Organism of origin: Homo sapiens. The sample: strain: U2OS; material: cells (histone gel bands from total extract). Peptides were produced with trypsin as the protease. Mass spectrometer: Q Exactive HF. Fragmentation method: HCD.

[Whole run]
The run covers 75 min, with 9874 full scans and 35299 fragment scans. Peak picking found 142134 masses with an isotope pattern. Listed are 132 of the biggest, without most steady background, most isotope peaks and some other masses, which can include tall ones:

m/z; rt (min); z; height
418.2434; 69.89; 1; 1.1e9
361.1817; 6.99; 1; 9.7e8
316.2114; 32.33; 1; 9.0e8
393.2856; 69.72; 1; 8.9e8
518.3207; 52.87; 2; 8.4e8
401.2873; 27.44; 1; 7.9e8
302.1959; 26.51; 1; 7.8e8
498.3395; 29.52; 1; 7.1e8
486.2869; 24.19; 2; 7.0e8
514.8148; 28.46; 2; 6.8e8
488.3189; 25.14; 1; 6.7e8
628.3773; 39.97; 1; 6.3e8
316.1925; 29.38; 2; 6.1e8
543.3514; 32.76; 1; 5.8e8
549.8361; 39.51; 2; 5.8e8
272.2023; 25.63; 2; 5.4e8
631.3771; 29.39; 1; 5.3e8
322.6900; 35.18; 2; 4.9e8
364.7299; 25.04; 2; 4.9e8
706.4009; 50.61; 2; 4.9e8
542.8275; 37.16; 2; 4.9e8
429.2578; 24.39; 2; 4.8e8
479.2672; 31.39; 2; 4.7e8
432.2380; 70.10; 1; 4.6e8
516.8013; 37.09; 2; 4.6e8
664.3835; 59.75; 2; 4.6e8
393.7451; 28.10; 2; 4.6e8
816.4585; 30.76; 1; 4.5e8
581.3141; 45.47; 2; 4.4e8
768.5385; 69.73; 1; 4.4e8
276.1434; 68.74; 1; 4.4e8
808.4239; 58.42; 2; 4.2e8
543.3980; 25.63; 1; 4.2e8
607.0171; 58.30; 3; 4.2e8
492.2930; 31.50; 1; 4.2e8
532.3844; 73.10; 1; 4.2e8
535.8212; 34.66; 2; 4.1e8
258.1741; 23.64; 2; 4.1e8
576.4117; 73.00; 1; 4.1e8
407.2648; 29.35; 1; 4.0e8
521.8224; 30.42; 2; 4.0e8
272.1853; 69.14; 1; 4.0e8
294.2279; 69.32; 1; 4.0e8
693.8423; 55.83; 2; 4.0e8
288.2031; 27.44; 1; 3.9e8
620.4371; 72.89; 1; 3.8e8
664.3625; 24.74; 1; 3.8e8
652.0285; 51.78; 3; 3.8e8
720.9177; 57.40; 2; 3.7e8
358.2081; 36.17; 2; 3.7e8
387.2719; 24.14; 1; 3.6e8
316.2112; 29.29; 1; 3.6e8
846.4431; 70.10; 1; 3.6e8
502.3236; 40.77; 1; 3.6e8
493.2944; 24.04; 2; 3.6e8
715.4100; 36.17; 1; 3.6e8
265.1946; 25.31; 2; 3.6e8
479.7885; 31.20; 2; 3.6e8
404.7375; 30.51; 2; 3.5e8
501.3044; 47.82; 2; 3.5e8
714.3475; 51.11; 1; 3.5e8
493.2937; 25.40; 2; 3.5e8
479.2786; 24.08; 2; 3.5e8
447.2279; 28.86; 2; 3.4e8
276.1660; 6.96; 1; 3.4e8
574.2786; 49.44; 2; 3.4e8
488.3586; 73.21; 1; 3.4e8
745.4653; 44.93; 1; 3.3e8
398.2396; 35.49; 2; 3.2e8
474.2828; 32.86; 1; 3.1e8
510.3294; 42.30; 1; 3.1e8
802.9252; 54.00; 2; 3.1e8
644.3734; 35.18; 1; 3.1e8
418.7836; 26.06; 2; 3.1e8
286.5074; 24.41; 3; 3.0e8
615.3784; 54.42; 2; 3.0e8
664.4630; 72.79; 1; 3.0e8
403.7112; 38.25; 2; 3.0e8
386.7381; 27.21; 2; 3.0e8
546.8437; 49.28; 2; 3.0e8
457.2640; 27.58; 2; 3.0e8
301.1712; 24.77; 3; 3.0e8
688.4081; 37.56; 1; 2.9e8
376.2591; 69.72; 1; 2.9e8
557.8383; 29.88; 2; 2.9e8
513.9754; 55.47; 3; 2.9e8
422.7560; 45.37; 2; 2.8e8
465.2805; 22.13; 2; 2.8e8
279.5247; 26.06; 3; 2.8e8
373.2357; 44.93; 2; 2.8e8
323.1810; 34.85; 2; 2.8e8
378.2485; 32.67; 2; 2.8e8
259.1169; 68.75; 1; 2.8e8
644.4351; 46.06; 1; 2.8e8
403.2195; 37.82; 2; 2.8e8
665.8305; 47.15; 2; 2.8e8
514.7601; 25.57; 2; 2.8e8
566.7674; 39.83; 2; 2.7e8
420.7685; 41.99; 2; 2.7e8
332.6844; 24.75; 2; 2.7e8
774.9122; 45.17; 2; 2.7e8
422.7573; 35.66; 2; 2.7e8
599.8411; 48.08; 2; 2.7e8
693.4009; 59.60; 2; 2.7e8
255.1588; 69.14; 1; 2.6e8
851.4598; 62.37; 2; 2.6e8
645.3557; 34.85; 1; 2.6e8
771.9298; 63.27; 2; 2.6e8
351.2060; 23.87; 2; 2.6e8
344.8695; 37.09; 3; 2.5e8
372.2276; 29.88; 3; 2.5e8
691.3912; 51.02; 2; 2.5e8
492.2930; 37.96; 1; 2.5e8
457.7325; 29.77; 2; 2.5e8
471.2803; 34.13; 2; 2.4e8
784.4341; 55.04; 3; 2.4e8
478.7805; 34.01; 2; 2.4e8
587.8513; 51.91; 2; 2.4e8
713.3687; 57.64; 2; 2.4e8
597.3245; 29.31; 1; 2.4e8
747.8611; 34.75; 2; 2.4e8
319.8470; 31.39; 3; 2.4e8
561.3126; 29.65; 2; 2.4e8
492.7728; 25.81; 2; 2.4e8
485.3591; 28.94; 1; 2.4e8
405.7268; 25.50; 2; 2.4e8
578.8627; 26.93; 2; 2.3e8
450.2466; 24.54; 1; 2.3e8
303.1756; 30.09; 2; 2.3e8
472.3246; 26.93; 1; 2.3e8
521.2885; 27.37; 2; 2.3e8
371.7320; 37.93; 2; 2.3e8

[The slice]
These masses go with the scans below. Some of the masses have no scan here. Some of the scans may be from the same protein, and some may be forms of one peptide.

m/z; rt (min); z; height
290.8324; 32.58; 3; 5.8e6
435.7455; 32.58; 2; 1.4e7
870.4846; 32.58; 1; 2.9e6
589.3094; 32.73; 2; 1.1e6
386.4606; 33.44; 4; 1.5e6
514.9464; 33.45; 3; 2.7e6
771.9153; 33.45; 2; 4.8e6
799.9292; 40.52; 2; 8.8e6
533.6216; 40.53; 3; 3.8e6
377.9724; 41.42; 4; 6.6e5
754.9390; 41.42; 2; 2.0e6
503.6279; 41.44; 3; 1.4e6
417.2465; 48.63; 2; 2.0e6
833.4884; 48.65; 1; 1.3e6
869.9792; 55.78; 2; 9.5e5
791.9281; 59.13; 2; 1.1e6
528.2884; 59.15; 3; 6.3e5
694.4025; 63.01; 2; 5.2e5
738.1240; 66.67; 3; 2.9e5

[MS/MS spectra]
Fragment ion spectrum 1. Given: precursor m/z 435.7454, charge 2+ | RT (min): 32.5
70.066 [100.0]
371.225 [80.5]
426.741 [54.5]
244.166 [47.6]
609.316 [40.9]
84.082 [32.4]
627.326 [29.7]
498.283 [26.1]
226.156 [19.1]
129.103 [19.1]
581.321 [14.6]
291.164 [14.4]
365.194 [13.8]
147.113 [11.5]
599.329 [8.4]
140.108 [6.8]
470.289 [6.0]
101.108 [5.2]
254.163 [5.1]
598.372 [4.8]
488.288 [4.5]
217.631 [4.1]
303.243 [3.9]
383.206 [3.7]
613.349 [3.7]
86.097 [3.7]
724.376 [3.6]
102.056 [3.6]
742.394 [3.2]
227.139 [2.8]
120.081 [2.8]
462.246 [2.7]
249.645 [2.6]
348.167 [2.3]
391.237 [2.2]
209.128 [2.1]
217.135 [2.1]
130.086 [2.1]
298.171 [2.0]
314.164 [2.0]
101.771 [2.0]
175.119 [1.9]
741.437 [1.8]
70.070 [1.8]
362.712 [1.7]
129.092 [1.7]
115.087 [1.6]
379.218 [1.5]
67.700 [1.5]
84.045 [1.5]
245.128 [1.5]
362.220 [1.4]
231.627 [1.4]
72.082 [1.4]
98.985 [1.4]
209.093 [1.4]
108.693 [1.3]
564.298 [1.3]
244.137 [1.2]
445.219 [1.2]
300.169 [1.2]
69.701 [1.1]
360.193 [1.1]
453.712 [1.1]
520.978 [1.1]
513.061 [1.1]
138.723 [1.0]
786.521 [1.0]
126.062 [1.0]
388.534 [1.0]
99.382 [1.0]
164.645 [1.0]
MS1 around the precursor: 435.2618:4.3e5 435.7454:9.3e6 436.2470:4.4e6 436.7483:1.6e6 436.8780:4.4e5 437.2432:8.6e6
Explained peaks: 147.11 is y1 +K | 244.17 is y2 +P | 391.24 is y3 +F | 488.29 is y4 +P | 741.44 is y6 +PR | 371.23 is y6++ | 383.21 is b3 +EPR | 627.33 is b5 +PF | 314.16 is b5++ | 724.38 is b6 +P | 129.10 is y1-H2O | 130.09 is y1-NH3 | 226.16 is y2-H2O | 227.14 is y2-NH3 | 362.71 is y6-NH3++ | 209.09 is b2-H2O | 365.19 is b3-H2O | 462.25 is b4-H2O | 231.63 is b4-H2O++ | 609.32 is b5-H2O | 102.06 is a1 | 599.33 is a5 | 426.74 is p-H2O++ | 217.14 is int PF-CO | 245.13 is int PF | 254.16 is int PR | 498.28 is int PRPF | 70.07 is P immonium | 84.05 is E-H2O immonium | 84.08 is K-NH3 immonium | 101.11 is K immonium | 120.08 is F immonium
Shortlist:
* EPRPFPK	0.98
From: Thymidylate synthase (TYMS, P04818)

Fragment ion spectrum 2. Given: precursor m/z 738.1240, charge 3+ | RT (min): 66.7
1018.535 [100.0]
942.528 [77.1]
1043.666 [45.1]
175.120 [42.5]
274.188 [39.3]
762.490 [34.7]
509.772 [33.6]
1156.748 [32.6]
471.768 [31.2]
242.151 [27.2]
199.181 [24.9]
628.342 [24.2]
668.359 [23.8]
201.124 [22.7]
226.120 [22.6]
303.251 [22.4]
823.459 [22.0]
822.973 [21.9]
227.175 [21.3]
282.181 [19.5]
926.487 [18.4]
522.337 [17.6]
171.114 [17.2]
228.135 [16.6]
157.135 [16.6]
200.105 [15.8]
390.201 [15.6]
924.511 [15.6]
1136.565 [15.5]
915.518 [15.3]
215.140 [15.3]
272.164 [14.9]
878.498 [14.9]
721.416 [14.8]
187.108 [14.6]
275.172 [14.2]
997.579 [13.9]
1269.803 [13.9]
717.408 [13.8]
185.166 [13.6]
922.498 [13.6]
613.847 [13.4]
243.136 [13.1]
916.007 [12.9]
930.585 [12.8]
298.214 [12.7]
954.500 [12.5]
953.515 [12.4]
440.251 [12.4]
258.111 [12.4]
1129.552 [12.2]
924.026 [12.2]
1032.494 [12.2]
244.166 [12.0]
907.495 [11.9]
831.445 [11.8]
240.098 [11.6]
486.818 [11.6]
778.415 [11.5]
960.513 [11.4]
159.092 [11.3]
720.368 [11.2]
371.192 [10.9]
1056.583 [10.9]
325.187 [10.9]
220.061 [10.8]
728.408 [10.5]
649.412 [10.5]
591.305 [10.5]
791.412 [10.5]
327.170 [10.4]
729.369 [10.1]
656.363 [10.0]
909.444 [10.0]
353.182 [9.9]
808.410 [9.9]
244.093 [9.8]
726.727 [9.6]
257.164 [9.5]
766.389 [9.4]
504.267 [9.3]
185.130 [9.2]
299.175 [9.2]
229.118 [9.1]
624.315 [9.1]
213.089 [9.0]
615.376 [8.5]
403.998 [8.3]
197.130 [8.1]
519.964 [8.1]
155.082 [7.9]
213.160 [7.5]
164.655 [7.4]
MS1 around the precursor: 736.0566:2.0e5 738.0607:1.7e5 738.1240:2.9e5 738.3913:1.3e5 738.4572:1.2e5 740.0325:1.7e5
Explained peaks: 275.17 is y2 +QK | 390.20 is y3 +D | 942.53 is y8 | 471.77 is y8++ | 227.18 is b2 +LL | 649.41 is b5 +K(prop)TH | 762.49 is b6 +L | 486.82 is b8++ +PL | 1043.67 is b9 +A | 522.34 is b9++ | 1156.75 is b10 +L | 257.16 is y2-H2O | 924.51 is y8-H2O | 199.18 is a2 | 282.18 is int PLA | 298.21 is int LAL | 327.17 is int PQT | 440.25 is int LPQT | 668.36 is int PQTLLD
Shortlist:
* LLK(prop)THLPLALLPQTLLDQK as its M+1 isotope	0.90
From: Sulfotransferase 1A1 (SULT1A1, P50225) (or a close relative)

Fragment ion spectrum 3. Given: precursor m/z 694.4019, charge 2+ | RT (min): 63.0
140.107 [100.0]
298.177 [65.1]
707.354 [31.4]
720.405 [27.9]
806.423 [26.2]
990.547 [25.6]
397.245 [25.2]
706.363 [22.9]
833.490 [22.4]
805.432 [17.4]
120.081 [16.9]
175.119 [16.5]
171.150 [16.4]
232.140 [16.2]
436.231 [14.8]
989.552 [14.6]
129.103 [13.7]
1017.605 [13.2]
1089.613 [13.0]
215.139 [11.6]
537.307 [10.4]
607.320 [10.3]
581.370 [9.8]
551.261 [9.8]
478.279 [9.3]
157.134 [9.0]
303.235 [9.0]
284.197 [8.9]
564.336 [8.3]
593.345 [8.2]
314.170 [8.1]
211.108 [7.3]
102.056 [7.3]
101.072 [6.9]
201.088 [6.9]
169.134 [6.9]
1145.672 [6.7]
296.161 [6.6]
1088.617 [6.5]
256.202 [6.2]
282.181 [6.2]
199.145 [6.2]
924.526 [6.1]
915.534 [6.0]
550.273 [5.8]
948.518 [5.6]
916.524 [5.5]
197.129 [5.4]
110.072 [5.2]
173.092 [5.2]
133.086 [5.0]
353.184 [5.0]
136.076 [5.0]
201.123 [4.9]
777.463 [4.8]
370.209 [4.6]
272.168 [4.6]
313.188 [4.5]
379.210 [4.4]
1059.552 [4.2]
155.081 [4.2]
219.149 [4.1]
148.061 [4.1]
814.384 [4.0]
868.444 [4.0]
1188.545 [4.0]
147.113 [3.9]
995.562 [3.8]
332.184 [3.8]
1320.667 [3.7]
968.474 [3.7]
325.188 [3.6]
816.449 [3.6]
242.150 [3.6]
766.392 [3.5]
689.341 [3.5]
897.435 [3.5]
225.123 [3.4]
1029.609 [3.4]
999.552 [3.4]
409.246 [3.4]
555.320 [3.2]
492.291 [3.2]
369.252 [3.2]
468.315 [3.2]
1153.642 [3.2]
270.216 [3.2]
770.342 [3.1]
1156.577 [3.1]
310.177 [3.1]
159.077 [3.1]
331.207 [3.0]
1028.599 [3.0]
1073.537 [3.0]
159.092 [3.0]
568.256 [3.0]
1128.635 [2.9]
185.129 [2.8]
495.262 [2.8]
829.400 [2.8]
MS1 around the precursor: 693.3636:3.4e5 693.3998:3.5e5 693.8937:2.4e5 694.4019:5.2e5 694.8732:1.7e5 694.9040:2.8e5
Explained peaks: 175.12 is y1 +R | 232.14 is y2 +G | 331.21 is y3 +V | 478.28 is y4 +F | 607.32 is y5 +E | 720.41 is y6 +L | 833.49 is y7 +I | 1017.61 is y8 +K(prop) | 1145.67 is y9 +Q | 555.32 is b4 | 1128.64 is y9-NH3 | 564.34 is y9-H2O++ | 225.12 is b2-H2O | 353.18 is b3-H2O | 537.31 is b4-H2O | 102.06 is a1 | 215.14 is a2 | 101.07 is Q immonium | 120.08 is F immonium
Shortlist:
* EIQK(prop)ILEFVGR	0.90
From: Sulfotransferase 1A1 (SULT1A1, P50225) (or a close relative)

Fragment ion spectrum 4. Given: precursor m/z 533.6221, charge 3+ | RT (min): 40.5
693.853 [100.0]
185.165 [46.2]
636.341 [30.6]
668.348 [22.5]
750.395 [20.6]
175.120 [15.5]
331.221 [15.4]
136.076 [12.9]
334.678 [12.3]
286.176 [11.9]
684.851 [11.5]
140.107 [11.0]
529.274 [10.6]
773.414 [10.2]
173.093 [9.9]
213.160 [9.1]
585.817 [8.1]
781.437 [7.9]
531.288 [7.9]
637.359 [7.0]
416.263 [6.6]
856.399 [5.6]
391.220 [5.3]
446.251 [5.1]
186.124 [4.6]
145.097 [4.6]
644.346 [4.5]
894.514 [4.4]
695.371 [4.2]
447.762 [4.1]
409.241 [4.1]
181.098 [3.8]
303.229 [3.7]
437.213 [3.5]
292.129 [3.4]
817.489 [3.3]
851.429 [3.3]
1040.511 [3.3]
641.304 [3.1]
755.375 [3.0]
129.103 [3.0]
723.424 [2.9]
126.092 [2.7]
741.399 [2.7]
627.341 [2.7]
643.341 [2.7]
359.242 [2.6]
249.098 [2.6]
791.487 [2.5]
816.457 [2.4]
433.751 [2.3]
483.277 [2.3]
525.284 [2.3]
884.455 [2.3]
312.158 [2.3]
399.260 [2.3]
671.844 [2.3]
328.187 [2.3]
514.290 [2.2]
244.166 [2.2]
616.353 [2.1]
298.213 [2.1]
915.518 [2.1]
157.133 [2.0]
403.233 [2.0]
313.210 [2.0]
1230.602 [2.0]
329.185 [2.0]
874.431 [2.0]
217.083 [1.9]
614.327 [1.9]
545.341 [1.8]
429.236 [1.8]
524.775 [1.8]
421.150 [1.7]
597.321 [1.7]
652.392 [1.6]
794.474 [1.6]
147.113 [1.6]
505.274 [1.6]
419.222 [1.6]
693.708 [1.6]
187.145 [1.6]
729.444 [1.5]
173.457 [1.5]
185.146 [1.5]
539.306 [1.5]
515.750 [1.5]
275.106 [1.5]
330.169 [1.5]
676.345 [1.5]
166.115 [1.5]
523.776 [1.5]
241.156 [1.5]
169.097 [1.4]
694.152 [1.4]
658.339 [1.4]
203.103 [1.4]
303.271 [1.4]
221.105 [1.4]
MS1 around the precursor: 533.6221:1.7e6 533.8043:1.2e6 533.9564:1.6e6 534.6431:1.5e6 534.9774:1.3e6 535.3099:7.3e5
Explained peaks: 175.12 is y1 +R | 331.22 is y2 +R | 166.12 is y2++ | 446.25 is y3 +D | 437.21 is y7++ | 529.27 is y8++ +K(prop) | 585.82 is y9++ +I | 636.34 is y10++ +T | 693.85 is y11++ +D | 750.40 is y12++ +I | 213.16 is b2 +VI | 328.19 is b3 +D | 429.24 is b4 +T | 313.21 is y2-H2O | 641.30 is y5-NH3 | 856.40 is y7-NH3 | 1040.51 is y8-NH3 | 627.34 is y10-H2O++ | 684.85 is y11-H2O++ | 185.17 is a2 | 217.08 is int DT | 286.18 is int K(prop)T | 298.21 is int IK(prop) | 312.16 is int IDT-H2O | 330.17 is int IDT | 399.26 is int TIK(prop) | 514.29 is int DTIK(prop)
Shortlist:
* VIDTIK(prop)TNPDDRR	0.90
From: Thymidylate synthase (TYMS, P04818)

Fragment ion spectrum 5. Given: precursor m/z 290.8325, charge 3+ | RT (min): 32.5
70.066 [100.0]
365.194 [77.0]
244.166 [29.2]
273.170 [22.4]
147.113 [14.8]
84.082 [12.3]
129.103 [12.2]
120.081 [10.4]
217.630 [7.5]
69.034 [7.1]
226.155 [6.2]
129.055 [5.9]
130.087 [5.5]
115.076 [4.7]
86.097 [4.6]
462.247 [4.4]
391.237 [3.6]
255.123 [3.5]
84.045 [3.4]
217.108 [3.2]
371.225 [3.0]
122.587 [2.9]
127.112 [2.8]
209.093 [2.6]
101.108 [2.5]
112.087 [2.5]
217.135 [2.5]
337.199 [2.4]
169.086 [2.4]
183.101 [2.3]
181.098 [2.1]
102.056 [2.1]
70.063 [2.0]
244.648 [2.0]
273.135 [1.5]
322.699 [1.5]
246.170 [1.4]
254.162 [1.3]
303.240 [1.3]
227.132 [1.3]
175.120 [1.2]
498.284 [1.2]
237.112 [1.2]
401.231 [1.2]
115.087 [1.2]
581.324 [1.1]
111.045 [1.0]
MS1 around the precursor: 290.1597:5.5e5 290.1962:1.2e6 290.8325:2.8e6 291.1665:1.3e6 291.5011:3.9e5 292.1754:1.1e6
The same neutral mass as scan 1, at another charge and at about the same time. The peaks in common include scan 1's y1, y2, y3 and y6++.
Explained peaks: 147.11 is y1 +K | 244.17 is y2 +P | 122.59 is y2++ | 391.24 is y3 +F | 244.65 is y4++ +P | 322.70 is y5++ +R | 371.23 is y6++ +P | 129.10 is y1-H2O | 130.09 is y1-NH3 | 226.16 is y2-H2O | 209.09 is b2-H2O | 365.19 is b3-H2O | 183.10 is b3-H2O++ | 462.25 is b4-H2O | 102.06 is a1 | 254.16 is int PR | 401.23 is int RPF | 498.28 is int PRPF | 70.07 is P immonium | 84.05 is E-H2O immonium | 84.08 is K-NH3 immonium | 101.11 is K immonium | 112.09 is R-NH3 immonium | 120.08 is F immonium
Shortlist:
* EPRPFPK	0.99
From: Thymidylate synthase (TYMS, P04818)

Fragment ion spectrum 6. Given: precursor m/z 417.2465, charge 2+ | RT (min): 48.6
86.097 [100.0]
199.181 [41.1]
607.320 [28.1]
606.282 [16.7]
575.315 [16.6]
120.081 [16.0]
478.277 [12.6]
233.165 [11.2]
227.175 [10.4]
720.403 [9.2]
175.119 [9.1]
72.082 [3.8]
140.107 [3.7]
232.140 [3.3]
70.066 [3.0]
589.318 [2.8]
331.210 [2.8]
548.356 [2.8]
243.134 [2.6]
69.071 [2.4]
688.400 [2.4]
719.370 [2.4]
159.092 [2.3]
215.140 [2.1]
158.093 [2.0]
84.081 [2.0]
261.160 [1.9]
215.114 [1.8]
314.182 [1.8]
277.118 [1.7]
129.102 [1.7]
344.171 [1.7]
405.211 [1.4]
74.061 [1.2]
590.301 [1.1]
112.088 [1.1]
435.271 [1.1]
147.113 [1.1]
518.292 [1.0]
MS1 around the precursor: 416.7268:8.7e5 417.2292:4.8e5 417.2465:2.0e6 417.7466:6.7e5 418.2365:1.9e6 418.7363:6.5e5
Compared with scan 3, this peptide measures about 554.31 Da lighter. Shared peaks include that scan's y1, y2, y3, y4, y5 and y6.
Explained peaks: 175.12 is y1 +R | 232.14 is y2 +G | 331.21 is y3 +V | 478.28 is y4 +F | 607.32 is y5 +E | 720.40 is y6 +L | 227.18 is b2 +IL | 158.09 is y1-NH3 | 215.11 is y2-NH3 | 314.18 is y3-NH3 | 199.18 is a2 | 215.14 is int LE-CO | 243.13 is int LE | 277.12 is int EF | 72.08 is V immonium | 86.10 is L/I immonium | 112.09 is R-NH3 immonium | 120.08 is F immonium
Shortlist:
* ILEFVGR	0.99
From: Sulfotransferase 1A1 (SULT1A1, P50225) (or a close relative)
Likely also present: FLGLTER (2+, m/z 418.24): 261.16 is b2 | 405.21 is y3 | 518.29 is y4 | 575.32 is y5 | 688.40 is y6

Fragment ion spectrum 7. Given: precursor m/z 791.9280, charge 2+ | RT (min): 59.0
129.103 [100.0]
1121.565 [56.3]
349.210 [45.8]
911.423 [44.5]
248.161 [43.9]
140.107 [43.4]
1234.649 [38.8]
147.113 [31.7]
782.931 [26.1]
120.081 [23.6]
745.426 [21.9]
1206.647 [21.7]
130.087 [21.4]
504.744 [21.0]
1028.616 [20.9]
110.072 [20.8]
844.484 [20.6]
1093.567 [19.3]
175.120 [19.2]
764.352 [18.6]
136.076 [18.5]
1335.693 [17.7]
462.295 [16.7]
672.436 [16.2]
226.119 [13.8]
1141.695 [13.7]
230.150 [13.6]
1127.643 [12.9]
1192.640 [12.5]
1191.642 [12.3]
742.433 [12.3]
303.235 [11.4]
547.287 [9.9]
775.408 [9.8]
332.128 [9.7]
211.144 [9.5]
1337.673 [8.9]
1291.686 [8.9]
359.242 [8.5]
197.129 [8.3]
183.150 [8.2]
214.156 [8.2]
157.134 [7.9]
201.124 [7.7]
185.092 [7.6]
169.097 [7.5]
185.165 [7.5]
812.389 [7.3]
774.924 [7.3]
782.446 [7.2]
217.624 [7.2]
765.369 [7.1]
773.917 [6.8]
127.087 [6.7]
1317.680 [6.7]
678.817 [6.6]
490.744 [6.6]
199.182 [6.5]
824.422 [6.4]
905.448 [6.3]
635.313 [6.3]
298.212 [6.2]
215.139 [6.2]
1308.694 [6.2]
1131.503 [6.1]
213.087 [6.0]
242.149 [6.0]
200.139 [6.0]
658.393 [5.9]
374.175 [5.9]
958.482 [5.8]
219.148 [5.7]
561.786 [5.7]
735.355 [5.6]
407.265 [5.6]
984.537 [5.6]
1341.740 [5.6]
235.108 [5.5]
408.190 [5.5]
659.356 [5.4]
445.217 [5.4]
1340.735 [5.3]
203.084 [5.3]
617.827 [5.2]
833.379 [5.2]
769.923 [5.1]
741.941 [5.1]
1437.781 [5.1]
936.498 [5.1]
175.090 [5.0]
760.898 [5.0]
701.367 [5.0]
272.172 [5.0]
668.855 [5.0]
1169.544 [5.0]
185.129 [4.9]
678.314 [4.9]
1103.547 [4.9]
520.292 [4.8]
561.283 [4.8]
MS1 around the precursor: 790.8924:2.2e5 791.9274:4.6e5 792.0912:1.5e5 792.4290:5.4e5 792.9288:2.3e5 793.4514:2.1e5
Explained peaks: 147.11 is y1 +K | 248.16 is y2 +T | 349.21 is y3 +T | 462.30 is y4 +L | 672.44 is y6 +PL | 520.29 is b4 | 635.31 is b5 +D | 764.35 is b6 +E | 911.42 is b7 +F | 504.74 is b8++ +P | 1121.57 is b9 +L | 561.28 is b9++ | 1234.65 is b10 +L | 617.83 is b10++ | 1335.69 is b11 +T | 129.10 is y1-H2O | 130.09 is y1-NH3 | 230.15 is y2-H2O | 374.18 is b6-NH3++ | 1103.55 is b9-H2O | 1317.68 is b11-H2O | 659.36 is b11-H2O++ | 1093.57 is a9 | 1206.65 is a10 | 782.93 is p-H2O++ | 120.08 is F immonium | 136.08 is Y immonium | 561.79 is b9++ 13C
Shortlist:
* YSLRDEFPLLTTK	0.99
From: Thymidylate synthase (TYMS, P04818)

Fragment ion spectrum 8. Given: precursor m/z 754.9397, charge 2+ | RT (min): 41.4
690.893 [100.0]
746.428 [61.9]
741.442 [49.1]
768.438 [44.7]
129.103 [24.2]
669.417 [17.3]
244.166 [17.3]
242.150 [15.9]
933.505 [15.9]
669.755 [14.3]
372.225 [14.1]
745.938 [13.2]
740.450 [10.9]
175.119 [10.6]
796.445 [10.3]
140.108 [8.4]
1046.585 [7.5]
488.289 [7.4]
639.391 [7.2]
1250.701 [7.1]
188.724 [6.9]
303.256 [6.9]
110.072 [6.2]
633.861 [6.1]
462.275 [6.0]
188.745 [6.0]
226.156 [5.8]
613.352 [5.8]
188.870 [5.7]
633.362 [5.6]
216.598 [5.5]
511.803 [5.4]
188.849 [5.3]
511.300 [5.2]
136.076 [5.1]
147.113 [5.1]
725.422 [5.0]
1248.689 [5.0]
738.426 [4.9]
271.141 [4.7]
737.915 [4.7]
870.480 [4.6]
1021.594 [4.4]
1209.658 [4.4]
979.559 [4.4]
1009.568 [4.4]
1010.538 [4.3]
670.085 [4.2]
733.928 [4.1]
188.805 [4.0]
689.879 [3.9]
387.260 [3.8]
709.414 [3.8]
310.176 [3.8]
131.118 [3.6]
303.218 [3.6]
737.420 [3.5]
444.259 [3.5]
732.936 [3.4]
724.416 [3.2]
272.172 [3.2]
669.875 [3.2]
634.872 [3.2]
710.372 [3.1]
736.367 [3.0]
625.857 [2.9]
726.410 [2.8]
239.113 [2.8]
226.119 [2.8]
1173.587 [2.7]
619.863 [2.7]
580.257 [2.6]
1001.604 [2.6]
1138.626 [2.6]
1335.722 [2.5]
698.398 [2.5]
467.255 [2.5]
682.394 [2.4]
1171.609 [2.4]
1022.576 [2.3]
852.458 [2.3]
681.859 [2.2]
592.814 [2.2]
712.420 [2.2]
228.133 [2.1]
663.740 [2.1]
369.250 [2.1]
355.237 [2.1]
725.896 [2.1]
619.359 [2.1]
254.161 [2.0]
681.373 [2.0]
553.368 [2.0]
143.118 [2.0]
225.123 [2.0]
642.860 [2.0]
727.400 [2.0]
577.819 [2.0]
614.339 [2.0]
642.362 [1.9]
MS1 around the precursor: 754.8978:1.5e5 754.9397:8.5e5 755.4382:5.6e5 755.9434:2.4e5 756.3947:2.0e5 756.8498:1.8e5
Relative to scan 1, this peptide measures about 638.39 Da heavier. Shared peaks include that scan's y1, y2, y4 and y6. Moved by the same mass, divided by the ion's charge: scan 1's b3 to 1021.59 (b8 here), b5++ to 633.36 (b10++ here).
Explained peaks: 147.11 is y1 +K | 244.17 is y2 +P | 488.29 is y4 +PF | 741.44 is y6 +PR | 870.48 is y7 +E | 698.40 is y11++ | 242.15 is b2 +IQ | 355.24 is b3 +L | 639.39 is b5 +QR | 768.44 is b6 +E | 1021.59 is b8 +PR | 511.30 is b8++ | 633.36 is b10++ +PF | 129.10 is y1-H2O | 226.16 is y2-H2O | 724.42 is y6-NH3 | 1009.57 is y8-NH3 | 1250.70 is y10-NH3 | 625.86 is y10-NH3++ | 689.88 is y11-NH3++ | 225.12 is b2-NH3 | 1248.69 is b10-NH3 | 745.94 is p-H2O++ | 746.43 is p-NH3++ | 511.80 is b8++ 13C | 633.86 is b10++ 13C
Shortlist:
* IQLQREPRPFPK	0.99
From: Thymidylate synthase (TYMS, P04818)

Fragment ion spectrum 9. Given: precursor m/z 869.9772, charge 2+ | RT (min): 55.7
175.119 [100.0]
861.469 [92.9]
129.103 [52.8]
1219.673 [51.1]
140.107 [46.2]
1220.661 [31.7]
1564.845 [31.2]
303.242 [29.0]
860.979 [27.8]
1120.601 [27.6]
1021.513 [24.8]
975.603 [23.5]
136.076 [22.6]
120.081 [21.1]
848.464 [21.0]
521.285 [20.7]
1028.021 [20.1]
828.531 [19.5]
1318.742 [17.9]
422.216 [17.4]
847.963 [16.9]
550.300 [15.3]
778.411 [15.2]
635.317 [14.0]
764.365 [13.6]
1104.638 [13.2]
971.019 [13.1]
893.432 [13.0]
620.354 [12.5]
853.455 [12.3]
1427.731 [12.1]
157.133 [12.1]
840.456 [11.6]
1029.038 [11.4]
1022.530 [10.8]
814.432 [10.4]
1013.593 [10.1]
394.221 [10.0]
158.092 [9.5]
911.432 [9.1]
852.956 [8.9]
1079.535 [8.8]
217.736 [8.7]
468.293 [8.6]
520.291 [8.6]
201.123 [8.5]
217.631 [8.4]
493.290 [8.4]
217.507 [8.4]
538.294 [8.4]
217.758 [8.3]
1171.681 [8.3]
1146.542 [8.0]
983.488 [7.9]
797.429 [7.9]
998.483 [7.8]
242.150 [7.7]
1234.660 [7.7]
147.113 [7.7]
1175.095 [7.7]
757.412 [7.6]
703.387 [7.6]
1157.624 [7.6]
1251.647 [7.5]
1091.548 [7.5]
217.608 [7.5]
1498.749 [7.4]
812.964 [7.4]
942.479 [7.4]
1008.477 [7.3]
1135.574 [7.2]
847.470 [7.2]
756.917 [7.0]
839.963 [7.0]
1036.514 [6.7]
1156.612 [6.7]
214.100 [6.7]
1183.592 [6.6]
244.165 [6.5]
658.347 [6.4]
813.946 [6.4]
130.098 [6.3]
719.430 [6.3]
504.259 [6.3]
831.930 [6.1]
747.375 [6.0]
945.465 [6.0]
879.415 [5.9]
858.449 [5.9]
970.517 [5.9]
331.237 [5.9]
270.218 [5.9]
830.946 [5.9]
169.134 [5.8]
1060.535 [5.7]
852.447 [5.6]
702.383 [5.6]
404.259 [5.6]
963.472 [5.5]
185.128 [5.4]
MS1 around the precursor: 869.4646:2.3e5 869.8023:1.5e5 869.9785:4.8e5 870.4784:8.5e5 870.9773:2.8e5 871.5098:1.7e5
Compared with scan 7, the neutral mass is about 156.10 Da heavier. Shared peaks include that scan's b4, b5, b6, b7 and b10. Moved by the same mass: scan 7's y2 to 404.26 (y3 here), y6 to 828.53 (y7 here).
Explained peaks: 175.12 is y1 +R | 404.26 is y3 +TK | 828.53 is y7 | 975.60 is y8 +F | 1104.64 is y9 +E | 1219.67 is y10 +D | 520.29 is b4 | 635.32 is b5 +D | 764.37 is b6 +E | 911.43 is b7 +F | 1008.48 is b8 +P | 1234.66 is b10 +LL | 1564.85 is b13 +TTK | 158.09 is y1-NH3 | 893.43 is b7-H2O | 860.98 is p-H2O++ | 861.47 is p-NH3++ | 120.08 is F immonium | 136.08 is Y immonium
Shortlist:
* YSLRDEFPLLTTKR	0.99
From: Thymidylate synthase (TYMS, P04818)

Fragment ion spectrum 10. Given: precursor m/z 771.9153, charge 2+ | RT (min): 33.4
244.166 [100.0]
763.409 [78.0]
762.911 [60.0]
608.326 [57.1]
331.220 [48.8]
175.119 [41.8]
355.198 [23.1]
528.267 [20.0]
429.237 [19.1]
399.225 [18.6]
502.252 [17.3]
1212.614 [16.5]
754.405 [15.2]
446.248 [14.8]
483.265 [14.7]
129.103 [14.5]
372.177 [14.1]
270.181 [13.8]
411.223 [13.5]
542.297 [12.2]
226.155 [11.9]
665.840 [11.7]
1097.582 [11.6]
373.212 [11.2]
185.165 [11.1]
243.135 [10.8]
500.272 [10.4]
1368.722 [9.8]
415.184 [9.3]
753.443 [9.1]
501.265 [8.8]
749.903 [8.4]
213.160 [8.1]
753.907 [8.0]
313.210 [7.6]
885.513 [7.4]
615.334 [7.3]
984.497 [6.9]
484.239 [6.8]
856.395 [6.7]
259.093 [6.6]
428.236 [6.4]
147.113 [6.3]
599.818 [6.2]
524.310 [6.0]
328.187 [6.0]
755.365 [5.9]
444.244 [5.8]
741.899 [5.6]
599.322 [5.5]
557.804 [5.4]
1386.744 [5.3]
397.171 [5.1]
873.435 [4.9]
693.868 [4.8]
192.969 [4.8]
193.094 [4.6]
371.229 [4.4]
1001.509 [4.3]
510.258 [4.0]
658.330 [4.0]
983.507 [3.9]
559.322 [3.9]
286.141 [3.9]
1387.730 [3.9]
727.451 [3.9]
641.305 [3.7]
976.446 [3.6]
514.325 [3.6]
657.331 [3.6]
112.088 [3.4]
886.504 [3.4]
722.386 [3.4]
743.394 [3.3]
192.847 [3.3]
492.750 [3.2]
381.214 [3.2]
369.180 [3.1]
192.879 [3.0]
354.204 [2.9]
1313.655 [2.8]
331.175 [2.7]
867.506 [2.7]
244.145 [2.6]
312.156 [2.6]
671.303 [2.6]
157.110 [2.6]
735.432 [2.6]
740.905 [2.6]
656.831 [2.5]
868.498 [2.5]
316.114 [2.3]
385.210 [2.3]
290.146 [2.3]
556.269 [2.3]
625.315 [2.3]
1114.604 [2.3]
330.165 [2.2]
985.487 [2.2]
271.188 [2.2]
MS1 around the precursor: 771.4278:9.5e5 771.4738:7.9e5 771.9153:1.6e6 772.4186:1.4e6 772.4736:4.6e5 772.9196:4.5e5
Compared with scan 4, the neutral mass is about 56.03 Da lighter. The peaks in common include that scan's b2, b3, b4, y1, y2 and y3. Shifted by that mass, divided by the ion's charge: scan 4's y8++ to 501.27, y9++ to 557.80, y10++ to 608.33, y11++ to 665.84, y12++ to 722.39.
Explained peaks: 175.12 is y1 +R | 331.22 is y2 +R | 446.25 is y3 +D | 658.33 is y5 +PD | 873.44 is y7 +TN | 1001.51 is y8 +K | 501.27 is y8++ | 1114.60 is y9 +I | 557.80 is y9++ | 608.33 is y10++ +T | 665.84 is y11++ +D | 722.39 is y12++ +I | 213.16 is b2 +VI | 328.19 is b3 +D | 429.24 is b4 +T | 885.51 is b8 | 1097.58 is b10 +PD | 1212.61 is b11 +D | 1368.72 is b12 +R | 157.11 is y1-H2O | 313.21 is y2-H2O | 428.24 is y3-H2O | 641.31 is y5-NH3 | 856.40 is y7-NH3 | 983.51 is y8-H2O | 984.50 is y8-NH3 | 492.75 is y8-NH3++ | 599.32 is y10-H2O++ | 599.82 is y10-NH3++ | 1313.66 is y11-NH3 | 656.83 is y11-H2O++ | 657.33 is y11-NH3++ | 411.22 is b4-H2O | 524.31 is b5-H2O | 753.44 is b7-H2O | 867.51 is b8-H2O | 483.27 is b9-NH3++ | 185.17 is a2 | 762.91 is p-H2O++ | 763.41 is p-NH3++ | 312.16 is int IDT-H2O | 330.17 is int IDT | 112.09 is R-NH3 immonium
Shortlist:
* VIDTIKTNPDDRR	0.99
From: Thymidylate synthase (TYMS, P04818)

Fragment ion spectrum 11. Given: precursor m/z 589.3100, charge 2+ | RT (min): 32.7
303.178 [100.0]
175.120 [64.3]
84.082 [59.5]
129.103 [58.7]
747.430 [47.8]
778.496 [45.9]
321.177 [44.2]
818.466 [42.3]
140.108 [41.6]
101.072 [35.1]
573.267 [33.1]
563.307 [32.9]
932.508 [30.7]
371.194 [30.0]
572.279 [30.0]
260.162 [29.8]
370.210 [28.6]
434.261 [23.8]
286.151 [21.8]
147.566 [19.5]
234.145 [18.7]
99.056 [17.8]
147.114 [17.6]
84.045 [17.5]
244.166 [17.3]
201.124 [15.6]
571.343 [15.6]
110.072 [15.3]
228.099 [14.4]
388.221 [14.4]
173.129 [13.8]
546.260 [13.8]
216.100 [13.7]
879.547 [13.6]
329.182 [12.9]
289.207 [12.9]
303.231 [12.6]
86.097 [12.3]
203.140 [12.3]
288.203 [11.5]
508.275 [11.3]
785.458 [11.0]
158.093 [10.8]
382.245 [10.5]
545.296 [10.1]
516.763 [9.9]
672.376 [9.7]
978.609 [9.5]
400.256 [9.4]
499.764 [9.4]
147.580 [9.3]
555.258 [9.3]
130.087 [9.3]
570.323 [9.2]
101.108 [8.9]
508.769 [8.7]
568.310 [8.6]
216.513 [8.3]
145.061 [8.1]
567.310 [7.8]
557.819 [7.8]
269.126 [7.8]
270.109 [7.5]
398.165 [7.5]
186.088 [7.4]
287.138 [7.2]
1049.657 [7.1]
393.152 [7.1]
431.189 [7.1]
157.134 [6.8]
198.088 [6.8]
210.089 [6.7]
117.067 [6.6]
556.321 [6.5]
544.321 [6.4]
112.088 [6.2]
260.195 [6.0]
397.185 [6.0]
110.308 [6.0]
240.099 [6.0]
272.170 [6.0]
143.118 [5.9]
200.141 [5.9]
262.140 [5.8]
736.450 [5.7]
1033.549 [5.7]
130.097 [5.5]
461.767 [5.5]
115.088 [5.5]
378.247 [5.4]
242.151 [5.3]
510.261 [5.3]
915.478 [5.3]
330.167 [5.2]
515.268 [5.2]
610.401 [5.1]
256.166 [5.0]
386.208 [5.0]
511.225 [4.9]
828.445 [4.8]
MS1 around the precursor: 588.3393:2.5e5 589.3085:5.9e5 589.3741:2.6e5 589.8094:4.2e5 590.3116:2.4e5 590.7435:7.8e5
Explained peaks: 147.11 is y1 +K | 234.15 is y2 +S | 321.18 is y3 +S | 434.26 is y4 +L | 563.31 is y5 +E | 747.43 is y6 +K(prop) | 818.47 is y7 +A | 932.51 is y8 +N | 1033.55 is y9 +T | 145.06 is b2 +GS | 431.19 is b5 +TNA | 129.10 is y1-H2O | 130.09 is y1-NH3 | 545.30 is y5-H2O | 915.48 is y8-NH3 | 508.28 is y9-H2O++ | 508.77 is y9-NH3++ | 228.10 is b3-H2O | 117.07 is a2 | 269.13 is int TNA-H2O | 287.14 is int TNA | 330.17 is int ELS | 370.21 is int NAK(prop) | 84.05 is E-H2O immonium | 84.08 is K-NH3 immonium | 86.10 is L/I immonium | 101.11 is K immonium
Shortlist:
* GSTNAK(prop)ELSSK	0.90
From: Thymidylate synthase (TYMS, P04818)

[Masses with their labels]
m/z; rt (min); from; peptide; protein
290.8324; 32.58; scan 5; EPRPFPK; TYMS
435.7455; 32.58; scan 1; EPRPFPK; TYMS
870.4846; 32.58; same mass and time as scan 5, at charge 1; EPRPFPK; TYMS
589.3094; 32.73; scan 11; GSTNAK(prop)ELSSK; TYMS
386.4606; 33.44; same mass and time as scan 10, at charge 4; VIDTIKTNPDDRR; TYMS
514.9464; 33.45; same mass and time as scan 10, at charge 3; VIDTIKTNPDDRR; TYMS
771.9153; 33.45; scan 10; VIDTIKTNPDDRR; TYMS
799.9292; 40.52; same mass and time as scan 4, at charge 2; VIDTIK(prop)TNPDDRR; TYMS
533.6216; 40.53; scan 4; VIDTIK(prop)TNPDDRR; TYMS
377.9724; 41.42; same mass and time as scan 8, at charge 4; IQLQREPRPFPK; TYMS
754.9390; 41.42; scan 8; IQLQREPRPFPK; TYMS
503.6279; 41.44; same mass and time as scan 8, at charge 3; IQLQREPRPFPK; TYMS
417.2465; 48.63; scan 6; ILEFVGR; SULT1A1 (or a close relative)
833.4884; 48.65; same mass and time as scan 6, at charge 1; ILEFVGR; SULT1A1 (or a close relative)
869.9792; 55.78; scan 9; YSLRDEFPLLTTKR; TYMS
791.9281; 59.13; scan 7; YSLRDEFPLLTTK; TYMS
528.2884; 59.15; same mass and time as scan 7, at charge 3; YSLRDEFPLLTTK; TYMS
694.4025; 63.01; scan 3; EIQK(prop)ILEFVGR; SULT1A1 (or a close relative)
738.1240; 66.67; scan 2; LLK(prop)THLPLALLPQTLLDQK as its M+1 isotope; SULT1A1 (or a close relative)

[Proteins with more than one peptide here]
- Scans 1, 4, 5, 7, 8, 9, 10 and 11: 6 peptides of Thymidylate synthase (TYMS, P04818). These scans cover residues 65-78, 94-104, 164-176 and 267-278 of its 313 residues.
- Scans 2, 3 and 6: 3 peptides of Sulfotransferase 1A1 (SULT1A1, P50225). These scans cover residues 104-122 and 203-213 of its 295 residues. Each could also come from a close relative.